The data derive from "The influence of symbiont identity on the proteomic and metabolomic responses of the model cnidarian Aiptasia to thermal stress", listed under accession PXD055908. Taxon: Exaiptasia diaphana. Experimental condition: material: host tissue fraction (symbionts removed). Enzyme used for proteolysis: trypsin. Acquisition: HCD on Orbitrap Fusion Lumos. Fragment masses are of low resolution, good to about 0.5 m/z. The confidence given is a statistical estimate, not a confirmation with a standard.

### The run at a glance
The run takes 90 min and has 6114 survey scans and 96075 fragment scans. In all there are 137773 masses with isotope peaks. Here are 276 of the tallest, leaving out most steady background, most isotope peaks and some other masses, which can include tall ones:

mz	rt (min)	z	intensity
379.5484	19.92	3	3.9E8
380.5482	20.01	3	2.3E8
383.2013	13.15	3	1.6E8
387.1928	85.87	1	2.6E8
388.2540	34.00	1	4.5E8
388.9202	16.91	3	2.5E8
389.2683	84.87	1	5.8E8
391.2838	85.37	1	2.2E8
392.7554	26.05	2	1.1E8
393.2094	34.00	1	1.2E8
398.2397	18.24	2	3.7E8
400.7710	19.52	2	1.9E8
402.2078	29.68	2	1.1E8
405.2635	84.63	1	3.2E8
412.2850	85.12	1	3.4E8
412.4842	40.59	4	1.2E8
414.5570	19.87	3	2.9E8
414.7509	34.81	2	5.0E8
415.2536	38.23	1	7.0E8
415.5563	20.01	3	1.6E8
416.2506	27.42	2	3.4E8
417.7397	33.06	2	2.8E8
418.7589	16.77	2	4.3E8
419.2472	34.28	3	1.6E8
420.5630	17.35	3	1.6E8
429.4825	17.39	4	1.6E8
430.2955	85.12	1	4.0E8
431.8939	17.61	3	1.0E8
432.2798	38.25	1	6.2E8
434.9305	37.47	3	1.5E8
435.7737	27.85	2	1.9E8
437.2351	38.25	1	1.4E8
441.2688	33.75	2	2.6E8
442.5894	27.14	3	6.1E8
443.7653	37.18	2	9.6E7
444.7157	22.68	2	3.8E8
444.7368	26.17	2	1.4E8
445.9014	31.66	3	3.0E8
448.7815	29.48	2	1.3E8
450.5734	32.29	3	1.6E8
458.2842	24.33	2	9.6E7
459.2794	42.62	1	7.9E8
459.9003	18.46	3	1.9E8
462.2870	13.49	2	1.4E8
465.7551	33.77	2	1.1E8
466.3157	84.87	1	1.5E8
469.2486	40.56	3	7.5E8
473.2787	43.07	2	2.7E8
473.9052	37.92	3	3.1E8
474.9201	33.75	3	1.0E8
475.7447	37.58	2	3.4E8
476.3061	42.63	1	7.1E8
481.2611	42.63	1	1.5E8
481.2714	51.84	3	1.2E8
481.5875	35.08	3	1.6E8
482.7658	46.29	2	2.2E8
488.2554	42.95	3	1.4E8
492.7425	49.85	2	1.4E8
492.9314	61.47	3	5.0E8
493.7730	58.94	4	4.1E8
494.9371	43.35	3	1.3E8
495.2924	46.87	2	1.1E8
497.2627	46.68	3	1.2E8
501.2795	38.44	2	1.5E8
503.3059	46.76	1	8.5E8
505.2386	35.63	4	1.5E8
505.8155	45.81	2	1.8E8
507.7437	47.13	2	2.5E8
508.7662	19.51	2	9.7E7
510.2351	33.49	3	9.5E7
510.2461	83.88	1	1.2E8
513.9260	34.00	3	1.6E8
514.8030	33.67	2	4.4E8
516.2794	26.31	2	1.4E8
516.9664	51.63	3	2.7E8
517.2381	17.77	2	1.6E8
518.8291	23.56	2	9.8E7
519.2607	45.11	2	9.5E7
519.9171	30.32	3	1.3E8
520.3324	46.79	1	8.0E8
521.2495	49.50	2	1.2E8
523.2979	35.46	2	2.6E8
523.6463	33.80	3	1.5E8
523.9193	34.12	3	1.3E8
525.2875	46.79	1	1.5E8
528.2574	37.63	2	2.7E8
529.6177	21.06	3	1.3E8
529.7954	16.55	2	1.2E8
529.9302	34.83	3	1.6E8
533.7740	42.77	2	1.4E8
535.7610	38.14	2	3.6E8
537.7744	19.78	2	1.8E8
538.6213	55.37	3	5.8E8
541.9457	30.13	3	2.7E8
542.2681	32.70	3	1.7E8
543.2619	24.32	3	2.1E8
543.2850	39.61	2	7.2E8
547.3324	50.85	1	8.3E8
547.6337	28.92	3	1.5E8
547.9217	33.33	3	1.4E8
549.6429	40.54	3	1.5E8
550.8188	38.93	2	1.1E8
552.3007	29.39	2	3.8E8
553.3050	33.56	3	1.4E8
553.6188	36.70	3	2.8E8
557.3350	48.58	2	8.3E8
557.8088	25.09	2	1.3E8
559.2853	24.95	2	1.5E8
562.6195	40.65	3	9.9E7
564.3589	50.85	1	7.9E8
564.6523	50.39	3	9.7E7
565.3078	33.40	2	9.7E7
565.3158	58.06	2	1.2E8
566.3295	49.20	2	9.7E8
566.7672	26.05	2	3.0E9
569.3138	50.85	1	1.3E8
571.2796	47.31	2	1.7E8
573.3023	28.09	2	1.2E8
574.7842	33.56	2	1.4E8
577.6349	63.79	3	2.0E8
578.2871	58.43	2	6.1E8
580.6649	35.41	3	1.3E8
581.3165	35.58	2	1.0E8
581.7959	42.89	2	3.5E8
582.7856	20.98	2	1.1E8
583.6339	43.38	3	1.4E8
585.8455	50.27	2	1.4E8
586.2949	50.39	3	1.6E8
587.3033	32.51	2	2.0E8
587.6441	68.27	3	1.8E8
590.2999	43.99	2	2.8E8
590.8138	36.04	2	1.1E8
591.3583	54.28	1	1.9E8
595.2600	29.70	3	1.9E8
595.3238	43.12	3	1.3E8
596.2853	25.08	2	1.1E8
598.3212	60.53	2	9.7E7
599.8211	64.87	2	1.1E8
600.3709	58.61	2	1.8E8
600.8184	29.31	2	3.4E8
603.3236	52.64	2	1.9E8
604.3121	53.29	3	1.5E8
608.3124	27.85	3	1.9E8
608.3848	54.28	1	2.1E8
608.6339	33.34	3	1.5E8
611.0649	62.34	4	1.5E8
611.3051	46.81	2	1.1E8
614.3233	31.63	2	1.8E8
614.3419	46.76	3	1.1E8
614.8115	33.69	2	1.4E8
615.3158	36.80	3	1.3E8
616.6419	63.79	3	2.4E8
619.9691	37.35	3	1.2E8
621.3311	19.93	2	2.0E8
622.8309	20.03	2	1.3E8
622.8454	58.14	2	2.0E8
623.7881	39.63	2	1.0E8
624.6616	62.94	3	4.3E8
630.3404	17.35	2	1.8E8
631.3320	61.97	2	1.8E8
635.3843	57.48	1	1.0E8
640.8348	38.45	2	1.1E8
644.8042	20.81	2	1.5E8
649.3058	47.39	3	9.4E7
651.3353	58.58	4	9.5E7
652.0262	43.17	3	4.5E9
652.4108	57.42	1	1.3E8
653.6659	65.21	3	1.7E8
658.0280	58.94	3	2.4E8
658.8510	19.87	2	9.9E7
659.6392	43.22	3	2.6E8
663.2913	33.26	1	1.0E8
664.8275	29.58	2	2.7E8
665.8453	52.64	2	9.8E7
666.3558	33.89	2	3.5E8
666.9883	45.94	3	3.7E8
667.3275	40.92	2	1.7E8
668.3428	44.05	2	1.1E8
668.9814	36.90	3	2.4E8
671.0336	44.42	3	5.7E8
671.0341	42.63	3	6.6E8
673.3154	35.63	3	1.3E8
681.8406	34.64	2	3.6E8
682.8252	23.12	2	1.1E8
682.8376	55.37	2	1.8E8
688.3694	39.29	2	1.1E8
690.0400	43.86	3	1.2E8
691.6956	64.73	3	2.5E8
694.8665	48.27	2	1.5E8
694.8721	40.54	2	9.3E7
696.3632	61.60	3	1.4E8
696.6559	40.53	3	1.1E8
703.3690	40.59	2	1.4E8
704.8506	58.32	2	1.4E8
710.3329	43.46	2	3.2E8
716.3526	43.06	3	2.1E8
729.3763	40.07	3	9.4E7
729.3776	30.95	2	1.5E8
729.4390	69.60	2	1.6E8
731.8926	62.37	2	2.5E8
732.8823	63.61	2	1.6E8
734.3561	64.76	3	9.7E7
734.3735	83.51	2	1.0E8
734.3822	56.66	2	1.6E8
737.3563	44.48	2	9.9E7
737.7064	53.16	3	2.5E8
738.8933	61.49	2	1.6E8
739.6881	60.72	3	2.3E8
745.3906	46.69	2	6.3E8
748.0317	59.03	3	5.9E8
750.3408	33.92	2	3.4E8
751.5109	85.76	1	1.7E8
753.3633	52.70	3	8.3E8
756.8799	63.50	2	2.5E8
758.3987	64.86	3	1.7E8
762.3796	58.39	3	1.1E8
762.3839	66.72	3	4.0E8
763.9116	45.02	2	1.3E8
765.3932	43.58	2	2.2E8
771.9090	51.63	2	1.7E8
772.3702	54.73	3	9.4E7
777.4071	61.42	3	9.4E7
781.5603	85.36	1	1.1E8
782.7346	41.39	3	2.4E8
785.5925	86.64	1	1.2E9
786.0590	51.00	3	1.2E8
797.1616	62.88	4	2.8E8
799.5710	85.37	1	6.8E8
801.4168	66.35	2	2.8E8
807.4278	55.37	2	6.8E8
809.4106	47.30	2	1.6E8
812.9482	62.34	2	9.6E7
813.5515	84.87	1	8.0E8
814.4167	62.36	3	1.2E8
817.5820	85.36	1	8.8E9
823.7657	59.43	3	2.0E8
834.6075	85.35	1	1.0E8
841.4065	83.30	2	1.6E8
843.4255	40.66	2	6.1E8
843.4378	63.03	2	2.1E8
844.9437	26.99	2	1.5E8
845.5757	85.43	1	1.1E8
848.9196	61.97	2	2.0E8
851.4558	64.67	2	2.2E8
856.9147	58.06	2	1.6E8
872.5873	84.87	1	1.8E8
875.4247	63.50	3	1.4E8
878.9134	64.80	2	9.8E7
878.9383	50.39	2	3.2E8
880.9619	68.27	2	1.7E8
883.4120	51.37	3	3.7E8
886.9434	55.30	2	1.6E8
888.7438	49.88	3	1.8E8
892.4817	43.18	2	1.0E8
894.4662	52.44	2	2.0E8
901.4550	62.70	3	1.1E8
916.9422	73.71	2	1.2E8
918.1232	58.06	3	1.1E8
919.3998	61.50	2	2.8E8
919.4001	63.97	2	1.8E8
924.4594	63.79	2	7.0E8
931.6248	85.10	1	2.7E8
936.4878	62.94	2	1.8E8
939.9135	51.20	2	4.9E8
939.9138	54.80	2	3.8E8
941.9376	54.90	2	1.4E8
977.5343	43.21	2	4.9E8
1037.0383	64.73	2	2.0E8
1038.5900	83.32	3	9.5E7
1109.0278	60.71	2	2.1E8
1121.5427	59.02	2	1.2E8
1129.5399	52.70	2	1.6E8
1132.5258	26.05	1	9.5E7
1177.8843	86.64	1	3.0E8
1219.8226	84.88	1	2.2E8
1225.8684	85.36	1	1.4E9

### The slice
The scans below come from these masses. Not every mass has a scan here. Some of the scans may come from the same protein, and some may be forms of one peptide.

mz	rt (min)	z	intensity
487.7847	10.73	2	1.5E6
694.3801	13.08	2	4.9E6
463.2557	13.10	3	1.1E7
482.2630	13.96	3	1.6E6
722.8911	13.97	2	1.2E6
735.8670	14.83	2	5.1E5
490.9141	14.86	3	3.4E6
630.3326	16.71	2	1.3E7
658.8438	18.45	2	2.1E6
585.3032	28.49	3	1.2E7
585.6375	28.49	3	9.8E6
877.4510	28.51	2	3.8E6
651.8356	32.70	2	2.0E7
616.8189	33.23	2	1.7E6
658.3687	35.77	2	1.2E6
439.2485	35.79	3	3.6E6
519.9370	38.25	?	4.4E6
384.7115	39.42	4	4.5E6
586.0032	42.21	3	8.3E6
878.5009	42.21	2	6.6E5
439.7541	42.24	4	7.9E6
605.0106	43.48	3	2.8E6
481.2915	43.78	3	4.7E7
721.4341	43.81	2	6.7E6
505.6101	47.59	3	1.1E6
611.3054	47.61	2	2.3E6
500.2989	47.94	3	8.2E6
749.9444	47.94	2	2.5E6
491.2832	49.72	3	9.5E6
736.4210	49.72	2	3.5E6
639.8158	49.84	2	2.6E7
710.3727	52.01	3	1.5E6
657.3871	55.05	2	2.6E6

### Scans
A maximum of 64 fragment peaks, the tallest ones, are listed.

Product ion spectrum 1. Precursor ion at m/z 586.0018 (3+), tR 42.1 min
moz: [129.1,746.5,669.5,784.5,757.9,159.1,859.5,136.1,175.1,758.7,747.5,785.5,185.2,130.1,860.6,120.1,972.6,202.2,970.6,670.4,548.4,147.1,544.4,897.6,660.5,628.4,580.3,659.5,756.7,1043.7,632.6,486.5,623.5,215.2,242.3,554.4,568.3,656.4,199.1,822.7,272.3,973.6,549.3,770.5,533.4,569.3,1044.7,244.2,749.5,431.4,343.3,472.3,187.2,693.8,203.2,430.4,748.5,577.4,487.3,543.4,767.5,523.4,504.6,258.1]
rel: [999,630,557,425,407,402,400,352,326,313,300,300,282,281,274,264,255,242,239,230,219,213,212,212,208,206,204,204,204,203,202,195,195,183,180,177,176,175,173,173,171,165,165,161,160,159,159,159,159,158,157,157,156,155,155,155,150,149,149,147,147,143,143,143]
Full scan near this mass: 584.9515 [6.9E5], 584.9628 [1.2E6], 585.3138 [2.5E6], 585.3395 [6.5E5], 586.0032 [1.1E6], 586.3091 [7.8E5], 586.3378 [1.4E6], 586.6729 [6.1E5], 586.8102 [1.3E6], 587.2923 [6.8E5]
Match: LKEDNLALLSDLKQR - 99%
Source protein: Uncharacterized protein (A0A913WWE5)
Peaks accounted for: 175.1 is y1, 242.3 is b2, 343.3 is a3, 430.4 is y7++, 431.4 is y3, 544.4 is y4, 580.3 is parent-H2O+++, 659.5 is y5, 693.8 is y12++, 746.5 is y6, 747.5 is y6 13C, 757.9 is y13++, 784.5 is b7, 859.5 is y7, 860.6 is y7 13C, 897.6 is b8, 972.6 is y8, 973.6 is y8 13C, 1043.7 is y9, 1044.7 is y9 13C

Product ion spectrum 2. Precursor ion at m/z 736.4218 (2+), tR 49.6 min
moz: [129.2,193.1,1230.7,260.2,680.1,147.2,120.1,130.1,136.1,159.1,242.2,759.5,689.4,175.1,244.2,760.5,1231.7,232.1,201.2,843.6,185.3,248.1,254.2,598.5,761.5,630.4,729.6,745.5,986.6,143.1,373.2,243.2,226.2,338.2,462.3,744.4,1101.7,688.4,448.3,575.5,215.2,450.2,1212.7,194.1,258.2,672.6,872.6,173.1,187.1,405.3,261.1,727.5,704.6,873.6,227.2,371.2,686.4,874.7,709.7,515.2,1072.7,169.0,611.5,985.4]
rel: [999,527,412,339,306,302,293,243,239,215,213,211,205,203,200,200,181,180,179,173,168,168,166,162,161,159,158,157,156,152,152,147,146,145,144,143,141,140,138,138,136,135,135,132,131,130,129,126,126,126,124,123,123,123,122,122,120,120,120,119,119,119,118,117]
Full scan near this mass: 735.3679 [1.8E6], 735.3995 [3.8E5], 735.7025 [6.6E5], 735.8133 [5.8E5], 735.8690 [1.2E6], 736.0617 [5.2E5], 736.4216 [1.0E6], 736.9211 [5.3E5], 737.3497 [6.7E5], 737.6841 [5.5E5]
Relative to scan 1, this peptide measures about 284.15 Da lighter. Recurring here: scan 1's b2. Shifted by that mass: scan 1's y3 to 147.2 (y1 here), y4 to 260.2 (y2 here), y6 to 462.3 (y4 here), y7 to 575.5 (y5 here), y8 to 688.4 (y6 here).
Match: LKEDNLALLSDLK - 99%
Source protein: Uncharacterized protein (A0A913WWE5)
Peaks accounted for: 129.2 is y1-H2O, 147.2 is y1, 242.2 is b2, 260.2 is y2, 371.2 is b3, 462.3 is y4, 575.5 is y5, 680.1 is y12++, 688.4 is y6, 727.5 is parent-H2O++, 759.5 is y7, 872.6 is y8, 986.6 is y9, 1101.7 is y10, 1212.7 is b11, 1230.7 is y11, 1231.7 is y11 13C

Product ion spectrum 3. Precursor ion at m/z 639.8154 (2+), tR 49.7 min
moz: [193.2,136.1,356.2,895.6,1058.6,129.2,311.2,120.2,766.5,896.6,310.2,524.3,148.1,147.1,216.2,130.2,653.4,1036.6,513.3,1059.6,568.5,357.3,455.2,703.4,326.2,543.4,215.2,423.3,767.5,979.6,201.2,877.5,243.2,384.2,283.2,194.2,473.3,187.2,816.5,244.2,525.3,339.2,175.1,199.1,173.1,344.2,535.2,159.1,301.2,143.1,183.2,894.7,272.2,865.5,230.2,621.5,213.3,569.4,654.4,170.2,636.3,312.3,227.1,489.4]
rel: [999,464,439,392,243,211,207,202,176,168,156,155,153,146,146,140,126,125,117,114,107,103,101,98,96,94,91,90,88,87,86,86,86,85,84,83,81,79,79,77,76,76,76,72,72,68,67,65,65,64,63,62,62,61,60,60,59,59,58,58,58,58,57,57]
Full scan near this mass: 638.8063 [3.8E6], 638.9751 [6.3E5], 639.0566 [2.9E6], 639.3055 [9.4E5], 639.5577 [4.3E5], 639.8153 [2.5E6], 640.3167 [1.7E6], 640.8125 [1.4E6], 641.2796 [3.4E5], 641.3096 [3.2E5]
Match: [Carbamidomethyl]-YYEIETLYK - 80%
Source protein: Uncharacterized protein (A0A913WWE5), if the peptide is right
Peaks accounted for: 129.2 is y1-H2O, 136.1 is imm Y, 147.1 is y1, 193.2 is a1, 310.2 is y2, 356.2 is a2, 384.2 is b2, 423.3 is y3, 513.3 is b3, 524.3 is y4, 636.3 is y5-NH3, 653.4 is y5, 654.4 is y5 13C, 766.5 is y6, 767.5 is y6 13C, 877.5 is y7-H2O, 895.6 is y7, 896.6 is y7 13C, 1058.6 is y8, 1059.6 is y8 13C

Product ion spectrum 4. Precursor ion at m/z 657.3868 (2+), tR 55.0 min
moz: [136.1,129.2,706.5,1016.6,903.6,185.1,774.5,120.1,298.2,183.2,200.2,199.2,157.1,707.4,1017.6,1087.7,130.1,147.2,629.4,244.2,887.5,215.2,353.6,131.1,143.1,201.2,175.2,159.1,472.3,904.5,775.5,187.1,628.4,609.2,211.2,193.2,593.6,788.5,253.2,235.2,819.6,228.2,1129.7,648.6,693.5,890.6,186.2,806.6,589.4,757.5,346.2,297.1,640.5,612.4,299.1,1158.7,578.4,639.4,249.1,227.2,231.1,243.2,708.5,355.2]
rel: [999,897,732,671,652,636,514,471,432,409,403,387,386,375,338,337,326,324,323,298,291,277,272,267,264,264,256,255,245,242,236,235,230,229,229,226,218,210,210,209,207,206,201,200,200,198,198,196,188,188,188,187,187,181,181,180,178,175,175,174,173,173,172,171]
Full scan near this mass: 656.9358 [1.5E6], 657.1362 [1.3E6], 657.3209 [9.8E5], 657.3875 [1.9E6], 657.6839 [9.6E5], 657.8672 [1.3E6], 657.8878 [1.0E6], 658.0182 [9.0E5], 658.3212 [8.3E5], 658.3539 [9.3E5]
Match: LAILEGQLESIK - 99%
Source protein: Uncharacterized protein (A0A913WWE5)
Peaks accounted for: 129.2 is y1-H2O, 147.2 is y1, 157.1 is a2, 185.1 is b2, 243.2 is y2-NH3, 298.2 is b3, 589.4 is y5, 648.6 is parent-H2O++, 774.5 is y7, 775.5 is y7 13C, 903.6 is y8, 904.5 is y8 13C, 1016.6 is y9, 1017.6 is y9 13C, 1129.7 is y10

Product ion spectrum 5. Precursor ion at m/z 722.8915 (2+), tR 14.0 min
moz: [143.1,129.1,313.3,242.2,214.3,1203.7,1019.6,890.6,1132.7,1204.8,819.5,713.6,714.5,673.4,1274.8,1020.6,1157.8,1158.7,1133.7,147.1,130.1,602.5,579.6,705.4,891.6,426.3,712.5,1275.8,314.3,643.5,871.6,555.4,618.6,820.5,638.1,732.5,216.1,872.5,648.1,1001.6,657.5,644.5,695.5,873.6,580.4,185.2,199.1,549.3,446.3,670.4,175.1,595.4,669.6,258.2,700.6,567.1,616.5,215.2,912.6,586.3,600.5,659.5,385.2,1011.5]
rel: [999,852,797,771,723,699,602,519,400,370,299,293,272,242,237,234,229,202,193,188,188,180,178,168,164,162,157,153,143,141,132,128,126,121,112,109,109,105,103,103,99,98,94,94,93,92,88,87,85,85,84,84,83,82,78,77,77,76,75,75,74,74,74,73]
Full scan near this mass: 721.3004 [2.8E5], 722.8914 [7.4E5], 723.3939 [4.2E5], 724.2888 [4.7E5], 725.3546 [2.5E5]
Match: [Carbamidomethyl]-IAALEASNSQQKK - 85%
Source protein: Uncharacterized protein (A0A913WWE5)
Peaks accounted for: 129.1 is y1-H2O, 143.1 is a1, 147.1 is y1, 214.3 is a2, 242.2 is b2, 313.3 is b3, 385.2 is y3-H2O, 426.3 is b4, 555.4 is b5, 567.1 is y10++, 600.5 is y5-H2O, 602.5 is y11++, 618.6 is y5, 638.1 is y12++, 695.5 is b7-H2O, 713.6 is b7, 732.5 is y6, 819.5 is y7, 820.5 is y7 13C, 890.6 is y8, 891.6 is y8 13C, 1019.6 is y9, 1020.6 is y9 13C, 1132.7 is y10, 1133.7 is y10 13C, 1203.7 is y11, 1204.8 is y11 13C, 1274.8 is y12, 1275.8 is y12 13C

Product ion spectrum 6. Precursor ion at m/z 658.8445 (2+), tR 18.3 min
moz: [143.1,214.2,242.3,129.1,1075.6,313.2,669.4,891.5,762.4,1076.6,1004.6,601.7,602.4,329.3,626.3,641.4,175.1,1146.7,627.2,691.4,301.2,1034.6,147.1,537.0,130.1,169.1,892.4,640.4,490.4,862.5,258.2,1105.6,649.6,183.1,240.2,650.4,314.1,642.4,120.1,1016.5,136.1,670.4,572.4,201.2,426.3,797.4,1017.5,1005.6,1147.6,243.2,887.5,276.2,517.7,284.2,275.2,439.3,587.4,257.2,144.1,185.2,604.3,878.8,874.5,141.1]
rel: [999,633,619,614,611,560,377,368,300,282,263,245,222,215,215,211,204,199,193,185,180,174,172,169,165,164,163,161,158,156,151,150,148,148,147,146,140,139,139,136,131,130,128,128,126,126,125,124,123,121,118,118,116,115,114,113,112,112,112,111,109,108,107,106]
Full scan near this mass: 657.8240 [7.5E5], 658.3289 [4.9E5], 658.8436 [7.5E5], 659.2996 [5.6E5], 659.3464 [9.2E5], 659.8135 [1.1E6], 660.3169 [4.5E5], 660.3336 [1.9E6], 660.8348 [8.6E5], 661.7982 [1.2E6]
Compared with scan 5, this peptide measures about 128.09 Da lighter. Recurring here: that scan's b2, b3, b4 and y1. Moved by the same mass: that scan's y5 to 490.4 (y4 here), y6 to 604.3 (y5 here), y7 to 691.4 (y6 here), y8 to 762.4 (y7 here), y9 to 891.5 (y8 here).
Match: [Carbamidomethyl]-IAALEASNSQQK - 70%
Source protein: Uncharacterized protein (A0A913WWE5), if the peptide is right
Peaks accounted for: 129.1 is y1-H2O, 143.1 is a1, 147.1 is y1, 214.2 is a2, 242.3 is b2, 257.2 is y2-H2O, 258.2 is y2-NH3, 275.2 is y2, 313.2 is b3, 426.3 is b4, 490.4 is y4, 604.3 is y5, 626.3 is b6, 691.4 is y6, 762.4 is y7, 874.5 is y8-NH3, 891.5 is y8, 892.4 is y8 13C, 1004.6 is y9, 1005.6 is y9 13C, 1075.6 is y10, 1076.6 is y10 13C, 1146.7 is y11, 1147.6 is y11 13C

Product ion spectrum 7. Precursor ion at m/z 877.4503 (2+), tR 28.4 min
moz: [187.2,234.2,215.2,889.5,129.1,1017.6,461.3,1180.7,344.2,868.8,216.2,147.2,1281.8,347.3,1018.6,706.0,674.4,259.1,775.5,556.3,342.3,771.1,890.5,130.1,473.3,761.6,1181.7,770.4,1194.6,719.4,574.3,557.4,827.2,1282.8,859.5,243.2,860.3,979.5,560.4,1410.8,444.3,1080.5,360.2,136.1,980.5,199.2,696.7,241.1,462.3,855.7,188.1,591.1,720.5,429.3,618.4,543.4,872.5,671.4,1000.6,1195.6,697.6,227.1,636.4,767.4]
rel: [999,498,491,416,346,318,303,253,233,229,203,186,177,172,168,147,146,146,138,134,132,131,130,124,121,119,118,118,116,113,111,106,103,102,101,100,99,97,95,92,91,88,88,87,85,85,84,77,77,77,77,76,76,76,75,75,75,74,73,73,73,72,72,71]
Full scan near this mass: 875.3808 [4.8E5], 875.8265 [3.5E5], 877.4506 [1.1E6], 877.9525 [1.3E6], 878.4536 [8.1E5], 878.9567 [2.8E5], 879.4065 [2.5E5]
Match: TLEETYKNTNVNLSK - 99%
Source protein: Uncharacterized protein (A0A913WWE5)
Peaks accounted for: 129.1 is y1-H2O, 136.1 is imm Y, 147.2 is y1, 187.2 is a2, 215.2 is b2, 234.2 is y2, 344.2 is b3, 347.3 is y3, 444.3 is y4-NH3, 461.3 is y4, 462.3 is y4 13C, 473.3 is b4, 543.4 is y5-NH3, 556.3 is b5-H2O, 560.4 is y5, 574.3 is b5, 591.1 is y10++, 674.4 is y6, 706.0 is y12++, 719.4 is b6-H2O, 770.4 is y13++, 775.5 is y7, 827.2 is y14++, 868.8 is parent-H2O++, 872.5 is y8-NH3, 889.5 is y8, 890.5 is y8 13C, 979.5 is b8, 1000.6 is y9-NH3, 1017.6 is y9, 1018.6 is y9 13C, 1080.5 is b9, 1180.7 is y10, 1181.7 is y10 13C, 1194.6 is b10, 1195.6 is b10 13C, 1281.8 is y11, 1282.8 is y11 13C, 1410.8 is y12

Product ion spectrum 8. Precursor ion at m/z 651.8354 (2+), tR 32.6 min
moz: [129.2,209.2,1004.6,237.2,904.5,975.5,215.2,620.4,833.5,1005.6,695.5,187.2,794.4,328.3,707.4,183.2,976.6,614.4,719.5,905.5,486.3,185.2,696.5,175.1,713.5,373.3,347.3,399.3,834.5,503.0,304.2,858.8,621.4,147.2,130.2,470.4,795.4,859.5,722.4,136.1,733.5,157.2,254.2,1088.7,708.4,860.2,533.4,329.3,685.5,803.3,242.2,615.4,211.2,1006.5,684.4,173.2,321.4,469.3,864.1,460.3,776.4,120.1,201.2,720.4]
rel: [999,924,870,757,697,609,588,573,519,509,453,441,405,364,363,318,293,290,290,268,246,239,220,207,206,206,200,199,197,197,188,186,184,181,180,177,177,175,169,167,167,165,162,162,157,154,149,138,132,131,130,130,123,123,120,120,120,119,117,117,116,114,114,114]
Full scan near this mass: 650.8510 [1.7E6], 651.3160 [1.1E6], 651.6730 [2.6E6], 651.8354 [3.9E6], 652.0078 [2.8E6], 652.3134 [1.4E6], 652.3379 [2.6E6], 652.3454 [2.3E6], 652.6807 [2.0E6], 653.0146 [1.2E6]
Match: DVLAANVSADTAR - 99%
Source protein: Uncharacterized protein (A0A913WWE5)
Peaks accounted for: 157.2 is y1-H2O, 175.1 is y1, 187.2 is a2, 215.2 is b2, 328.3 is b3, 347.3 is y3, 399.3 is b4, 470.4 is b5, 533.4 is y5, 620.4 is y6, 621.4 is y6 13C, 719.5 is y7, 720.4 is y7 13C, 833.5 is y8, 834.5 is y8 13C, 904.5 is y9, 905.5 is y9 13C, 975.5 is y10, 976.6 is y10 13C, 1088.7 is y11

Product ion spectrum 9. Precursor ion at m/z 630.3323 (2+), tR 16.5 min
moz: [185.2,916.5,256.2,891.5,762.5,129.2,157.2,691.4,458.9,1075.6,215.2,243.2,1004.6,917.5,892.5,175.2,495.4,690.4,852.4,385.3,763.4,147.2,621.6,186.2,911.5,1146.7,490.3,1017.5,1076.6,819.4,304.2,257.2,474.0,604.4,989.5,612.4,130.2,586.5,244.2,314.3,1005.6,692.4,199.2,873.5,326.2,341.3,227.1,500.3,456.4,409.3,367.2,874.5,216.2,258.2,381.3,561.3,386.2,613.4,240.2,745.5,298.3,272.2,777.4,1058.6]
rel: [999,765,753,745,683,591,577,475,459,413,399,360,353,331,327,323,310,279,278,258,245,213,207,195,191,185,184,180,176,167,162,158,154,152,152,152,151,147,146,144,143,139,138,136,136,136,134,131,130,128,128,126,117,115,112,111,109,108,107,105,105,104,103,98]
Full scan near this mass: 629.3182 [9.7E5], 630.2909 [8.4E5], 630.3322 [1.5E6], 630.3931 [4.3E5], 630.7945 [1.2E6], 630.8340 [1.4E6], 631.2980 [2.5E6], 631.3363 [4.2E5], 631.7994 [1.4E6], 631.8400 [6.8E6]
Match: IAALEASNSQQK - 99%
Source protein: Uncharacterized protein (A0A913WWE5)
Peaks accounted for: 129.2 is y1-H2O, 147.2 is y1, 157.2 is a2, 185.2 is b2, 256.2 is b3, 341.3 is a4, 385.3 is y3-H2O, 490.3 is y4, 604.4 is y5, 621.6 is parent-H2O++, 691.4 is y6, 692.4 is y6 13C, 762.5 is y7, 763.4 is y7 13C, 873.5 is y8-H2O, 891.5 is y8, 892.5 is y8 13C, 1004.6 is y9, 1005.6 is y9 13C, 1058.6 is y10-NH3, 1075.6 is y10, 1076.6 is y10 13C, 1146.7 is y11

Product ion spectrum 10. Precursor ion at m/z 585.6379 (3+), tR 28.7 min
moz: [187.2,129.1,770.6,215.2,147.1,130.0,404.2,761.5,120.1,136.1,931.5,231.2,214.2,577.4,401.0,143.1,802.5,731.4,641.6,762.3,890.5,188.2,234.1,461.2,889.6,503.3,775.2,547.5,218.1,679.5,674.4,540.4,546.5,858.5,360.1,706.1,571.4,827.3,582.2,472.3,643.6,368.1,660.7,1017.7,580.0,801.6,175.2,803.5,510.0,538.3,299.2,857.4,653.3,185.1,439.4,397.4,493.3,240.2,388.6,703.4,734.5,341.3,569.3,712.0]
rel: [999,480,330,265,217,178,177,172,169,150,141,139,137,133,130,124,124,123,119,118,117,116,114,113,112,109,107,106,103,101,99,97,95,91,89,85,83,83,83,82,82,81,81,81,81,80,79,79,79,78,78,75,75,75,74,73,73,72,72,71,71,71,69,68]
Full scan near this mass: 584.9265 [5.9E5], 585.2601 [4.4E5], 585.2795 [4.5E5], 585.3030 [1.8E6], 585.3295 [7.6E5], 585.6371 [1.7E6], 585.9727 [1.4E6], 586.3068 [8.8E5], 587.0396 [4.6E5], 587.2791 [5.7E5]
Match: TLEETYKNTNVNLSK selected as M+1 - 99%
Source protein: Uncharacterized protein (A0A913WWE5)
Peaks accounted for: 129.1 is y1-H2O, 136.1 is imm Y, 147.1 is y1, 187.2 is a2, 215.2 is b2, 231.2 is y4++, 234.1 is y2, 461.2 is y4, 641.6 is y11++, 674.4 is y6, 706.1 is y12++, 770.6 is y13++, 889.6 is y8, 1017.7 is y9

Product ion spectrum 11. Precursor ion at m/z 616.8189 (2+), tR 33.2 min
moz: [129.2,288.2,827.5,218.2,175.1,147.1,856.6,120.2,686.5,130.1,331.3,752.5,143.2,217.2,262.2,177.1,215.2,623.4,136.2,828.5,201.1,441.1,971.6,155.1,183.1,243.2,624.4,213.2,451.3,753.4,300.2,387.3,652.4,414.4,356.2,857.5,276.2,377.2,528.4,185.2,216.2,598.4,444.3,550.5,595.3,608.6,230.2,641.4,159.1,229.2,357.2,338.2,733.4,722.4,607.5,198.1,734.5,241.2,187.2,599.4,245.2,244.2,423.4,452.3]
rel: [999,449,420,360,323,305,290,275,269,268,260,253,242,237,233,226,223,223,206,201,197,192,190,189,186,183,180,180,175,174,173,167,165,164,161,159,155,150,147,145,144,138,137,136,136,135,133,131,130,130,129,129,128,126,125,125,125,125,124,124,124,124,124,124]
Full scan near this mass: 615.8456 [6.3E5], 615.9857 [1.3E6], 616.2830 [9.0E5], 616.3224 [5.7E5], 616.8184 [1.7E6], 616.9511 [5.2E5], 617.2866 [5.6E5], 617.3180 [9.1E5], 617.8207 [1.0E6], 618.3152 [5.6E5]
Match: M[Oxidation]NDGLNQIIAK - 99%
Source protein: Uncharacterized protein (A0A913WWE5)
Peaks accounted for: 120.2 is a1, 129.2 is y1-H2O, 147.1 is y1, 201.1 is y2-NH3, 218.2 is y2, 245.2 is b2-NH3, 262.2 is b2, 331.3 is y3, 377.2 is b3, 444.3 is y4, 686.5 is y6, 856.6 is y8, 857.5 is y8 13C, 971.6 is y9

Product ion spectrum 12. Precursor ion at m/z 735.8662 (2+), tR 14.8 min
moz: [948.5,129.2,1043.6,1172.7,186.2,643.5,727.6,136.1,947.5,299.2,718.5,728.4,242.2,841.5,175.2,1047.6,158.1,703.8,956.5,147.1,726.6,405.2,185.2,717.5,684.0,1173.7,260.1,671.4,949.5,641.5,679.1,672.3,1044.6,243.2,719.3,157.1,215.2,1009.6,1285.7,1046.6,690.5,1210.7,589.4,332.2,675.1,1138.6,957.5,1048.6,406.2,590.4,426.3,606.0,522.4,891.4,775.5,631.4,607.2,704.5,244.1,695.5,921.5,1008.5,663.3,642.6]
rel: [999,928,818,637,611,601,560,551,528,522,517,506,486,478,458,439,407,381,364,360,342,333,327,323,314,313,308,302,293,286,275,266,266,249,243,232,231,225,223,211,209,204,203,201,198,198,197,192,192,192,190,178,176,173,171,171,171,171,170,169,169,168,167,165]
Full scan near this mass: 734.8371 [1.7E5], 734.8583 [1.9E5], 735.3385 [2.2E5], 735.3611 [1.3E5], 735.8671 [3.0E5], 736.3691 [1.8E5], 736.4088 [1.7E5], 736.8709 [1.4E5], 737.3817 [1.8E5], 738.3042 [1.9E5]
Match: NALESDLSSKNHR - 99%
Source protein: Uncharacterized protein (A0A913WWE5)
Peaks accounted for: 157.1 is y1-H2O, 158.1 is a2, 175.2 is y1, 186.2 is b2, 299.2 is b3, 426.3 is y3, 522.4 is y9++, 641.5 is y5, 643.5 is y11++, 679.1 is y12++, 726.6 is parent-H2O++, 728.4 is y6, 841.5 is y7, 956.5 is y8, 957.5 is y8 13C, 1043.6 is y9, 1044.6 is y9 13C, 1172.7 is y10, 1173.7 is y10 13C, 1285.7 is y11

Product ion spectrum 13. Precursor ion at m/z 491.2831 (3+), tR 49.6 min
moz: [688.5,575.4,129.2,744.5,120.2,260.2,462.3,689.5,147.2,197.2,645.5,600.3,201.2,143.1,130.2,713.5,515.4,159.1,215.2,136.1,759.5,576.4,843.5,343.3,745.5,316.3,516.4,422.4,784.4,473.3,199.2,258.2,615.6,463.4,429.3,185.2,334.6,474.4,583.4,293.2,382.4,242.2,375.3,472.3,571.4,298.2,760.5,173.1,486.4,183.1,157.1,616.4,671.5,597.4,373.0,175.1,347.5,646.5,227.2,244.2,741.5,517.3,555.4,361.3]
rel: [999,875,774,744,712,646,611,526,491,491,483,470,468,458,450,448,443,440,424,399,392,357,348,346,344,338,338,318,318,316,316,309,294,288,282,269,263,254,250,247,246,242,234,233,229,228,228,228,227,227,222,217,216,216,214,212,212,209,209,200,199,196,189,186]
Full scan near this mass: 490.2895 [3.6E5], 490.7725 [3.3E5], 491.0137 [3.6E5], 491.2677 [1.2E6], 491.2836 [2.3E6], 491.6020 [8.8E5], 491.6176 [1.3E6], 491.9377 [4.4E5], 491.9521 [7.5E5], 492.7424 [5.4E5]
The same neutral mass as scan 2, in a different charge state and at about the same time. Recurring here: that scan's b2, y1, y2, y4, y5, y6 and y7.
Match: LKEDNLALLSDLK - 99%
Source protein: Uncharacterized protein (A0A913WWE5)
Peaks accounted for: 129.2 is y1-H2O, 147.2 is y1, 242.2 is b2, 260.2 is y2, 343.3 is a3, 375.3 is y3, 462.3 is y4, 486.4 is b4, 575.4 is y5, 576.4 is y5 13C, 583.4 is b5-NH3, 600.3 is b5, 688.5 is y6, 689.5 is y6 13C, 713.5 is b6, 741.5 is y7-H2O, 759.5 is y7, 760.5 is y7 13C, 784.4 is b7

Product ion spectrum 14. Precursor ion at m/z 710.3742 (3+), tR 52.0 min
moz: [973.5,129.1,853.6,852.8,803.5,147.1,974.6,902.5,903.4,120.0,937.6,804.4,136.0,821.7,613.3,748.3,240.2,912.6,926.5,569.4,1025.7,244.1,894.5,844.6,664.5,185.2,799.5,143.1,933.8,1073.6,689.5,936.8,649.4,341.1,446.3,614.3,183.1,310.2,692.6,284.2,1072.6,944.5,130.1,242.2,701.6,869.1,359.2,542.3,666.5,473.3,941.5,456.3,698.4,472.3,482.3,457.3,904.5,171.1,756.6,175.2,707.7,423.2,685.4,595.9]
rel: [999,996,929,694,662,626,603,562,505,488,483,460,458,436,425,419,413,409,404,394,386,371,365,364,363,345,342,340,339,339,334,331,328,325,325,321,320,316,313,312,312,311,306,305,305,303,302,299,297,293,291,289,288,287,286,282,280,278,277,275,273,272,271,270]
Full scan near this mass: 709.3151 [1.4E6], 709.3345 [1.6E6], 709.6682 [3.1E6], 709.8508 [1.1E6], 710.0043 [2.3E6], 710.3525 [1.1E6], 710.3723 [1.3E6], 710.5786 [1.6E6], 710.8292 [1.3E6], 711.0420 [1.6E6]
Match: EKQSLQTELVAVNNELADK - 99%
Source protein: Uncharacterized protein (A0A913WWE5)
Peaks accounted for: 129.1 is y1-H2O, 147.1 is y1, 446.3 is y4, 456.3 is b4-NH3, 473.3 is b4, 689.5 is y6, 803.5 is y7, 902.5 is y8, 936.8 is y17++, 944.5 is b8, 973.5 is y9, 974.6 is y9 13C, 1072.6 is y10

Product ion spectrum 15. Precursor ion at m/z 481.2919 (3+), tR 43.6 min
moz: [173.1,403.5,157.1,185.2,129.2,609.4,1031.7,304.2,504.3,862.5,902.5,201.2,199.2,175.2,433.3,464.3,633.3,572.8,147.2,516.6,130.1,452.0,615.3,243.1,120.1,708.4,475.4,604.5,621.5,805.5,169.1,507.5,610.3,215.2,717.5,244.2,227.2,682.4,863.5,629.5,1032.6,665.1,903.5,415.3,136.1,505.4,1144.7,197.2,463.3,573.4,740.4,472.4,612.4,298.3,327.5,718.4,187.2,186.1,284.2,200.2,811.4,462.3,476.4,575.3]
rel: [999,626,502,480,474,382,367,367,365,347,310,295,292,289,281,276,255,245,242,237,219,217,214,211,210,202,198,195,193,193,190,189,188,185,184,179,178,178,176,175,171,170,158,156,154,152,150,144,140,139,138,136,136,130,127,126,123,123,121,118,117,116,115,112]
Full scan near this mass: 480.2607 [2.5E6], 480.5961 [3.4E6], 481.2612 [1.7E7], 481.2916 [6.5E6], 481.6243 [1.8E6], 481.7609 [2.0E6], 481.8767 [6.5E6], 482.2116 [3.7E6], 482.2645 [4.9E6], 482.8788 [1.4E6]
Compared with scan 4, this peptide measures about 128.09 Da heavier. The peaks in common include that scan's b2, b3 and y1. Moved by the same mass: that scan's y5 to 717.5 (y6 here), y7 to 902.5 (y8 here), y8 to 1031.7 (y9 here), y9 to 1144.7 (y10 here).
Match: LAILEGQLESIKK - 99%
Source protein: Uncharacterized protein (A0A913WWE5)
Peaks accounted for: 129.2 is y1-H2O, 147.2 is y1, 157.1 is a2, 185.2 is b2, 298.3 is b3, 452.0 is y8++, 475.4 is y4, 516.6 is y9++, 572.8 is y10++, 604.5 is y5, 629.5 is y11++, 665.1 is y12++, 717.5 is y6, 902.5 is y8, 903.5 is y8 13C, 1031.7 is y9, 1032.6 is y9 13C, 1144.7 is y10

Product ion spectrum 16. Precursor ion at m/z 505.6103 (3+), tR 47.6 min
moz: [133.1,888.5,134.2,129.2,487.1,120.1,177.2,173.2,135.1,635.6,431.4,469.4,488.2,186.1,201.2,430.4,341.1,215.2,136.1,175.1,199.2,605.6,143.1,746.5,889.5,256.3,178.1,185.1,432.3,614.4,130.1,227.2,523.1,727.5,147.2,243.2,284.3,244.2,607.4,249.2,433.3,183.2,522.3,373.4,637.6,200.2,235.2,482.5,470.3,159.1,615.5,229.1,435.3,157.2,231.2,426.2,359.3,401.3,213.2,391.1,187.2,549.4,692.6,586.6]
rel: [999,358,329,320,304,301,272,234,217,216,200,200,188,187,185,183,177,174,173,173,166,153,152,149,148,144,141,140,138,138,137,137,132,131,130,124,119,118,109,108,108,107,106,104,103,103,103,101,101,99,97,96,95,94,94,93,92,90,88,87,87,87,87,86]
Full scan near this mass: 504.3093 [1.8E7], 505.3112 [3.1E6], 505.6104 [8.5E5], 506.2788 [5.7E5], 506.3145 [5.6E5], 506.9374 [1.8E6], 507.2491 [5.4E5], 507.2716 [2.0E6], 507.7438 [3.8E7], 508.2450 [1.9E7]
Compared with scan 1, the neutral mass is about 241.17 Da lighter. Recurring here: that scan's y1, y3, y6 and y7++.
Match: EDNLALLSDLKQR - 90%
Source protein: Uncharacterized protein (A0A913WWE5)
Peaks accounted for: 157.2 is y1-H2O, 175.1 is y1, 227.2 is b2-H2O, 341.1 is b3-H2O, 359.3 is b3, 430.4 is y7++, 431.4 is y3, 487.1 is y8++, 522.3 is y9++, 746.5 is y6

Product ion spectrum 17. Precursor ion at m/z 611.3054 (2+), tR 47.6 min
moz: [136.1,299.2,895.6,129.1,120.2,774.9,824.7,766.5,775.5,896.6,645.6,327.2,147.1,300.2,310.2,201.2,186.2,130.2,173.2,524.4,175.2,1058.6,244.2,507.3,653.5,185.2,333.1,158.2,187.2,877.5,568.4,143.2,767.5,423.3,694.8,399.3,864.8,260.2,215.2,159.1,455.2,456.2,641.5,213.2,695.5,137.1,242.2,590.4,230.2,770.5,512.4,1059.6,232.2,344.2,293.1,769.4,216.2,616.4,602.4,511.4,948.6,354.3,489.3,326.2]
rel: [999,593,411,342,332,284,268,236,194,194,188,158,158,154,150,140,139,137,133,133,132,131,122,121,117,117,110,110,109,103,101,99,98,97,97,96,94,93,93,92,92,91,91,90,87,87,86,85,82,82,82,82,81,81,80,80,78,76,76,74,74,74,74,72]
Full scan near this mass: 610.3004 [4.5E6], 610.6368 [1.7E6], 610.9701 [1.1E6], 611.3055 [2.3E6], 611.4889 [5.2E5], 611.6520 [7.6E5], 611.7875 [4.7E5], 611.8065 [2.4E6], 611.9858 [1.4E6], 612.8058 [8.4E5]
Match: YYEIETLYK - 99%
Source protein: Uncharacterized protein (A0A913WWE5)
Peaks accounted for: 129.1 is y1-H2O, 147.1 is y1, 299.2 is a2, 310.2 is y2, 327.2 is b2, 423.3 is y3, 456.2 is b3, 507.3 is y4-NH3, 524.4 is y4, 602.4 is parent-H2O++, 653.5 is y5, 766.5 is y6, 767.5 is y6 13C, 877.5 is y7-H2O, 895.6 is y7, 896.6 is y7 13C, 1058.6 is y8, 1059.6 is y8 13C

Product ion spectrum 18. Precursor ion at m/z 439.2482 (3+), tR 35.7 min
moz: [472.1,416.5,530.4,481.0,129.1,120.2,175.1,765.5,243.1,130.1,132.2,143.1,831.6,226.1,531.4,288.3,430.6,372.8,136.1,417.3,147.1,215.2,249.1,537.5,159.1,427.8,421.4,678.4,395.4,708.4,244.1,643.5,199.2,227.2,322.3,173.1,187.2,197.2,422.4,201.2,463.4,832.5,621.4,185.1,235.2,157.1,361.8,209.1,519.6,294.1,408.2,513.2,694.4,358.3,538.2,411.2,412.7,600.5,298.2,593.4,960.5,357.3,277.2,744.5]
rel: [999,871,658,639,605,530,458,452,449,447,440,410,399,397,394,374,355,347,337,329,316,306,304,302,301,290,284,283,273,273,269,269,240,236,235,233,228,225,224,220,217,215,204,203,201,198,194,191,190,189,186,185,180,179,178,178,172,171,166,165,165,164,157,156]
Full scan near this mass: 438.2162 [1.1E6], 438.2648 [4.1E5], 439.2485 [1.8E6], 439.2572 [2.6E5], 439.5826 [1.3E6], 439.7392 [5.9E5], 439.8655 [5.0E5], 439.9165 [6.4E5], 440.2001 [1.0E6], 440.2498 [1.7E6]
Match: NQLESTLNKLR - 99%
Source protein: Uncharacterized protein (A0A913WWE5)
Peaks accounted for: 157.1 is y1-H2O, 175.1 is y1, 215.2 is a2 or y5+++, 226.1 is b2-NH3, 243.1 is b2, 249.1 is y6+++, 288.3 is y2, 322.3 is y5++, 372.8 is y6++, 416.5 is y7++ or y3, 481.0 is y8++, 530.4 is y4, 537.5 is y9++, 643.5 is y5, 744.5 is y6, 831.6 is y7, 832.5 is y7 13C, 960.5 is y8

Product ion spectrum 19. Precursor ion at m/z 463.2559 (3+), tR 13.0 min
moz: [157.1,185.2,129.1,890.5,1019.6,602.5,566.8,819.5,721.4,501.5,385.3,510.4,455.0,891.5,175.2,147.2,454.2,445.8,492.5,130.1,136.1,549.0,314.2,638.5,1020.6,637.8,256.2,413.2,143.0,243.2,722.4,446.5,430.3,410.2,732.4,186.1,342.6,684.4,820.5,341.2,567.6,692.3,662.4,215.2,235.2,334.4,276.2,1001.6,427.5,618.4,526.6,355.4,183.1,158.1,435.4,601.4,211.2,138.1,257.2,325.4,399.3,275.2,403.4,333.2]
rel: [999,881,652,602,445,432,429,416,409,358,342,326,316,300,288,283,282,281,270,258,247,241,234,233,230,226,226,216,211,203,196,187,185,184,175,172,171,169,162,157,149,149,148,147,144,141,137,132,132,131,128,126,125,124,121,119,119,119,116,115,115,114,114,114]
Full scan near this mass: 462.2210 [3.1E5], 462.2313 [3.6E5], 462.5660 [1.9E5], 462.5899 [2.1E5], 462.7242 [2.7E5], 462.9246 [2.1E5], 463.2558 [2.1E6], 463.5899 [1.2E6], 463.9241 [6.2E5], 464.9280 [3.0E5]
Against scan 5, this peptide measures about 57.02 Da lighter. Shared peaks include scan 5's y1, y5, y6, y7, y8, y9, y10++ and y11++. Moved by the same mass: scan 5's b2 to 185.2, b3 to 256.2.
Match: IAALEASNSQQKK - 99%
Source protein: Uncharacterized protein (A0A913WWE5)
Peaks accounted for: 129.1 is y1-H2O, 147.2 is y1, 157.1 is a2, 185.2 is b2, 256.2 is b3, 275.2 is y2, 276.2 is b6-H2O++, 385.3 is y3-H2O, 403.4 is y3, 445.8 is y8++, 501.5 is y9-H2O++, 510.4 is y9++, 566.8 is y10++, 601.4 is y5-NH3, 602.5 is y11++, 618.4 is y5, 732.4 is y6, 819.5 is y7, 820.5 is y7 13C, 890.5 is y8, 891.5 is y8 13C, 1001.6 is y9-H2O, 1019.6 is y9, 1020.6 is y9 13C

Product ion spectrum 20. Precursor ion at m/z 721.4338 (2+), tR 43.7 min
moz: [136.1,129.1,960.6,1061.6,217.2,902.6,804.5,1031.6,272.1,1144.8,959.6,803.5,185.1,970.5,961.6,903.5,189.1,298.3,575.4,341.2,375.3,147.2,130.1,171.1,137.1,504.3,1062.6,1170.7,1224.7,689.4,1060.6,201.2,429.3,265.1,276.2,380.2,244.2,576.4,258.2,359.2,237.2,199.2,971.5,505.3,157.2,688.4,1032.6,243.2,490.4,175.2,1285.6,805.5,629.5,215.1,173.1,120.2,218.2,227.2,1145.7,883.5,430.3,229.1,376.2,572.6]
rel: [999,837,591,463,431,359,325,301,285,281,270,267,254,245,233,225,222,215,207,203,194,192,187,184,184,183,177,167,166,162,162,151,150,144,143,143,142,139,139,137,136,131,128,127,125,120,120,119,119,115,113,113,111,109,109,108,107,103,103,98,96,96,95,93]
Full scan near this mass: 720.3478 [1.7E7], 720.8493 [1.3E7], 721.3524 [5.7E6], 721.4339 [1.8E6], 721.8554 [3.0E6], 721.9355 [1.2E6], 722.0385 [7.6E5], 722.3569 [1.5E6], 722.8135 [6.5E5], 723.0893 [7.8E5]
Same neutral mass as scan 15, in a different charge state and at about the same time. The peaks in common include that scan's b2, b3, y1, y8, y9, y10 and y11++.
Match: LAILEGQLESIKK - 90%
Source protein: Uncharacterized protein (A0A913WWE5)
Peaks accounted for: 129.1 is y1-H2O, 147.2 is y1, 157.2 is a2, 185.1 is b2, 258.2 is y2-NH3, 298.3 is b3, 629.5 is y11++, 902.6 is y8, 903.5 is y8 13C, 1031.6 is y9, 1032.6 is y9 13C, 1144.8 is y10, 1145.7 is y10 13C

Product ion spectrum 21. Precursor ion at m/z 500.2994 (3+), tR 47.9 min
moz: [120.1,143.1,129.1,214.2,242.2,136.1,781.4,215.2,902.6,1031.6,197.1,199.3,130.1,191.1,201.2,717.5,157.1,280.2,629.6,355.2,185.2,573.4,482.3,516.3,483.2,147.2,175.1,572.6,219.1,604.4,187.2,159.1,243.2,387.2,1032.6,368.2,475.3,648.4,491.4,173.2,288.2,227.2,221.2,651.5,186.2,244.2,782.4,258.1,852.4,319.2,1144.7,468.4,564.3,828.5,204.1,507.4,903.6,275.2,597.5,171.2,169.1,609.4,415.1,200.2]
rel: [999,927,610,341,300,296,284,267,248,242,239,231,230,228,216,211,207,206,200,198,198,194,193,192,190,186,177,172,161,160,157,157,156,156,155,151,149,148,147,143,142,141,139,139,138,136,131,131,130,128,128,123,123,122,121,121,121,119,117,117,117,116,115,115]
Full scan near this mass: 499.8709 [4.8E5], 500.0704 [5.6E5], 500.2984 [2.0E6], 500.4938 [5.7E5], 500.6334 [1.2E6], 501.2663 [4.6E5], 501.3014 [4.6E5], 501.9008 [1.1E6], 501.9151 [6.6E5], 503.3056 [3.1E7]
Against scan 15, this peptide measures about 57.02 Da heavier. Shared peaks include that scan's y4, y5, y6, y8, y9, y9++, y10 and y11++. Moved by the same mass: that scan's b2 to 242.2, b3 to 355.2.
Match: [Carbamidomethyl]-LAILEGQLESIKK - 90%
Source protein: Uncharacterized protein (A0A913WWE5)
Peaks accounted for: 129.1 is y1-H2O, 143.1 is a1, 147.2 is y1, 171.2 is b1, 214.2 is a2, 242.2 is b2, 275.2 is y2, 355.2 is b3, 468.4 is b4, 475.3 is y4, 516.3 is y9++, 597.5 is b5, 604.4 is y5, 629.6 is y11++, 717.5 is y6, 828.5 is y7-NH3, 902.6 is y8, 903.6 is y8 13C, 1031.6 is y9, 1032.6 is y9 13C, 1144.7 is y10

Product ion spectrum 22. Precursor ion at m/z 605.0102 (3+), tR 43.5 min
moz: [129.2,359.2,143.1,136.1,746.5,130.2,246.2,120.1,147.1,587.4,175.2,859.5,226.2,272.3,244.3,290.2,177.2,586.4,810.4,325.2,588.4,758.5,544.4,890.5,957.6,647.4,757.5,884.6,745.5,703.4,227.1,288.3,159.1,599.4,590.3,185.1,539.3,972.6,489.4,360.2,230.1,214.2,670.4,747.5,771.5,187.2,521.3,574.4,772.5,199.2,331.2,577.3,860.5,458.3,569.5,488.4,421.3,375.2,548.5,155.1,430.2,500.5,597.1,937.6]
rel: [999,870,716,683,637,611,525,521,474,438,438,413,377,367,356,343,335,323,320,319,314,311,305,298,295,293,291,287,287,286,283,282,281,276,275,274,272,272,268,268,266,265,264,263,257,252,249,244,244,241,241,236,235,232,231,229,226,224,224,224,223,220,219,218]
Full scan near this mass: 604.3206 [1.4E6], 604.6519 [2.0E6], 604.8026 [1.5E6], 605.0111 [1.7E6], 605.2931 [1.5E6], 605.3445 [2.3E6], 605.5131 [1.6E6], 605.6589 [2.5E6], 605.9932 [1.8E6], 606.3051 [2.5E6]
Relative to scan 1, this peptide measures about 57.03 Da heavier. Recurring here: scan 1's y1, y4, y6, y7, y7++ and y8.
Match: [Carbamidomethyl]-LKEDNLALLSDLKQR - 65%
Source protein: Uncharacterized protein (A0A913WWE5), if the peptide is right
Peaks accounted for: 143.1 is a1, 175.2 is y1, 272.3 is b4++, 325.2 is y8+++, 421.3 is b7++ or y7-H2O++, 430.2 is y7++, 544.4 is y4, 548.5 is y14+++, 599.4 is parent-H2O+++, 746.5 is y6, 747.5 is y6 13C, 859.5 is y7, 860.5 is y7 13C, 972.6 is y8

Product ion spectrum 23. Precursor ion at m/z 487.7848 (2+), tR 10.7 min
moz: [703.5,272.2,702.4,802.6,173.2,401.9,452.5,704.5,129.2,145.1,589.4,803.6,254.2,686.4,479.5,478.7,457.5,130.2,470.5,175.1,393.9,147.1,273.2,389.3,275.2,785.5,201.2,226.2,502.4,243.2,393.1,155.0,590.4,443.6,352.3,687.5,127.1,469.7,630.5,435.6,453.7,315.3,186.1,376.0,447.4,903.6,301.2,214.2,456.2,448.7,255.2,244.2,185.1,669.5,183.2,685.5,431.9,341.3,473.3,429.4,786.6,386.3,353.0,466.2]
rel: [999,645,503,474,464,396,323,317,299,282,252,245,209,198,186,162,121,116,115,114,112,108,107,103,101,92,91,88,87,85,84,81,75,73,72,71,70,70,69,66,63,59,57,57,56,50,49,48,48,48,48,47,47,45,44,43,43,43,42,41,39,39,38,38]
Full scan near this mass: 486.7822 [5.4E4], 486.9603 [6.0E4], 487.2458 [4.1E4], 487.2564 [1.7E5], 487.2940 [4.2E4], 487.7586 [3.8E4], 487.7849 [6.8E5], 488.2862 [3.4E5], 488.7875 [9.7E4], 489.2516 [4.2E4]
Match: ATVNSLNKK - 99%
Source protein: Uncharacterized protein (A0A913WWE5)
Peaks accounted for: 129.2 is y1-H2O, 145.1 is a2, 147.1 is y1, 155.0 is b2-H2O, 173.2 is b2, 254.2 is b3-H2O, 272.2 is b3, 275.2 is y2, 352.3 is y6++, 386.3 is b4, 389.3 is y3, 401.9 is y7++, 452.5 is y8++, 456.2 is b5-NH3, 473.3 is b5, 478.7 is parent-H2O++, 502.4 is y4, 589.4 is y5, 590.4 is y5 13C, 685.5 is y6-H2O, 686.4 is y6-NH3, 687.5 is y6-NH3 13C, 703.5 is y6, 704.5 is y6 13C, 785.5 is y7-NH3, 786.6 is y7-NH3 13C, 802.6 is y7, 803.6 is y7 13C, 903.6 is y8

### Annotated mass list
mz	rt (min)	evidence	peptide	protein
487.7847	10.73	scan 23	ATVNSLNKK	Uncharacterized protein (A0A913WWE5)
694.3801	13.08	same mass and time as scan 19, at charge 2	IAALEASNSQQKK	Uncharacterized protein (A0A913WWE5)
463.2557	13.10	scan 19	IAALEASNSQQKK	Uncharacterized protein (A0A913WWE5)
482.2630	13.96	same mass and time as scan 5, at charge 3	[Carbamidomethyl]-IAALEASNSQQKK	Uncharacterized protein (A0A913WWE5)
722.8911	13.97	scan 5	[Carbamidomethyl]-IAALEASNSQQKK	Uncharacterized protein (A0A913WWE5)
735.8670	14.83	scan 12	NALESDLSSKNHR	Uncharacterized protein (A0A913WWE5)
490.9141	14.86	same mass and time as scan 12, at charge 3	NALESDLSSKNHR	Uncharacterized protein (A0A913WWE5)
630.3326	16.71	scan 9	IAALEASNSQQK	Uncharacterized protein (A0A913WWE5)
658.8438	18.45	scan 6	[Carbamidomethyl]-IAALEASNSQQK (uncertain)	Uncharacterized protein (A0A913WWE5), if the peptide is right
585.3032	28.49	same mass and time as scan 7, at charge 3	TLEETYKNTNVNLSK	Uncharacterized protein (A0A913WWE5)
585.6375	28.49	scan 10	TLEETYKNTNVNLSK selected as M+1	Uncharacterized protein (A0A913WWE5)
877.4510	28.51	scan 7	TLEETYKNTNVNLSK	Uncharacterized protein (A0A913WWE5)
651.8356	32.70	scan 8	DVLAANVSADTAR	Uncharacterized protein (A0A913WWE5)
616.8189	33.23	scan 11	M[Oxidation]NDGLNQIIAK	Uncharacterized protein (A0A913WWE5)
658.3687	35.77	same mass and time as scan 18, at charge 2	NQLESTLNKLR	Uncharacterized protein (A0A913WWE5)
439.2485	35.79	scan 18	NQLESTLNKLR	Uncharacterized protein (A0A913WWE5)
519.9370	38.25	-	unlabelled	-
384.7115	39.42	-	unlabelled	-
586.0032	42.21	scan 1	LKEDNLALLSDLKQR	Uncharacterized protein (A0A913WWE5)
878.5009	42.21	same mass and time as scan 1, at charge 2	LKEDNLALLSDLKQR	Uncharacterized protein (A0A913WWE5)
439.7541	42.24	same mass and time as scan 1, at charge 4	LKEDNLALLSDLKQR	Uncharacterized protein (A0A913WWE5)
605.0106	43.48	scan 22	[Carbamidomethyl]-LKEDNLALLSDLKQR (uncertain)	Uncharacterized protein (A0A913WWE5), if the peptide is right
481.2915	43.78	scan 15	LAILEGQLESIKK	Uncharacterized protein (A0A913WWE5)
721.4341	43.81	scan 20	LAILEGQLESIKK	Uncharacterized protein (A0A913WWE5)
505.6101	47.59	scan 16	EDNLALLSDLKQR	Uncharacterized protein (A0A913WWE5)
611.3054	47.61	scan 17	YYEIETLYK	Uncharacterized protein (A0A913WWE5)
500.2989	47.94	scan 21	[Carbamidomethyl]-LAILEGQLESIKK	Uncharacterized protein (A0A913WWE5)
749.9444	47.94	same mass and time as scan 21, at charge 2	[Carbamidomethyl]-LAILEGQLESIKK	Uncharacterized protein (A0A913WWE5)
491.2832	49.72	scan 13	LKEDNLALLSDLK	Uncharacterized protein (A0A913WWE5)
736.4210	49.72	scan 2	LKEDNLALLSDLK	Uncharacterized protein (A0A913WWE5)
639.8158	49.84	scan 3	[Carbamidomethyl]-YYEIETLYK (uncertain)	Uncharacterized protein (A0A913WWE5), if the peptide is right
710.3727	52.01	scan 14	EKQSLQTELVAVNNELADK	Uncharacterized protein (A0A913WWE5)
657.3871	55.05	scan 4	LAILEGQLESIK	Uncharacterized protein (A0A913WWE5)

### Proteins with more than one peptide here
- Scans 1, 2, 4, 5, 7, 8, 9, 10, 11, 12, 13, 14, 15, 16, 17, 18, 19, 20, 21 and 23: 15 peptides of Uncharacterized protein (A0A913WWE5). These scans cover residues 982-1005, 1030-1042, 1074-1099, 1118-1132, 1176-1201, 1227-1235, 1274-1282 and 1296-1314 of its 2825 residues. Scans 3, 6 and 22 may belong here too.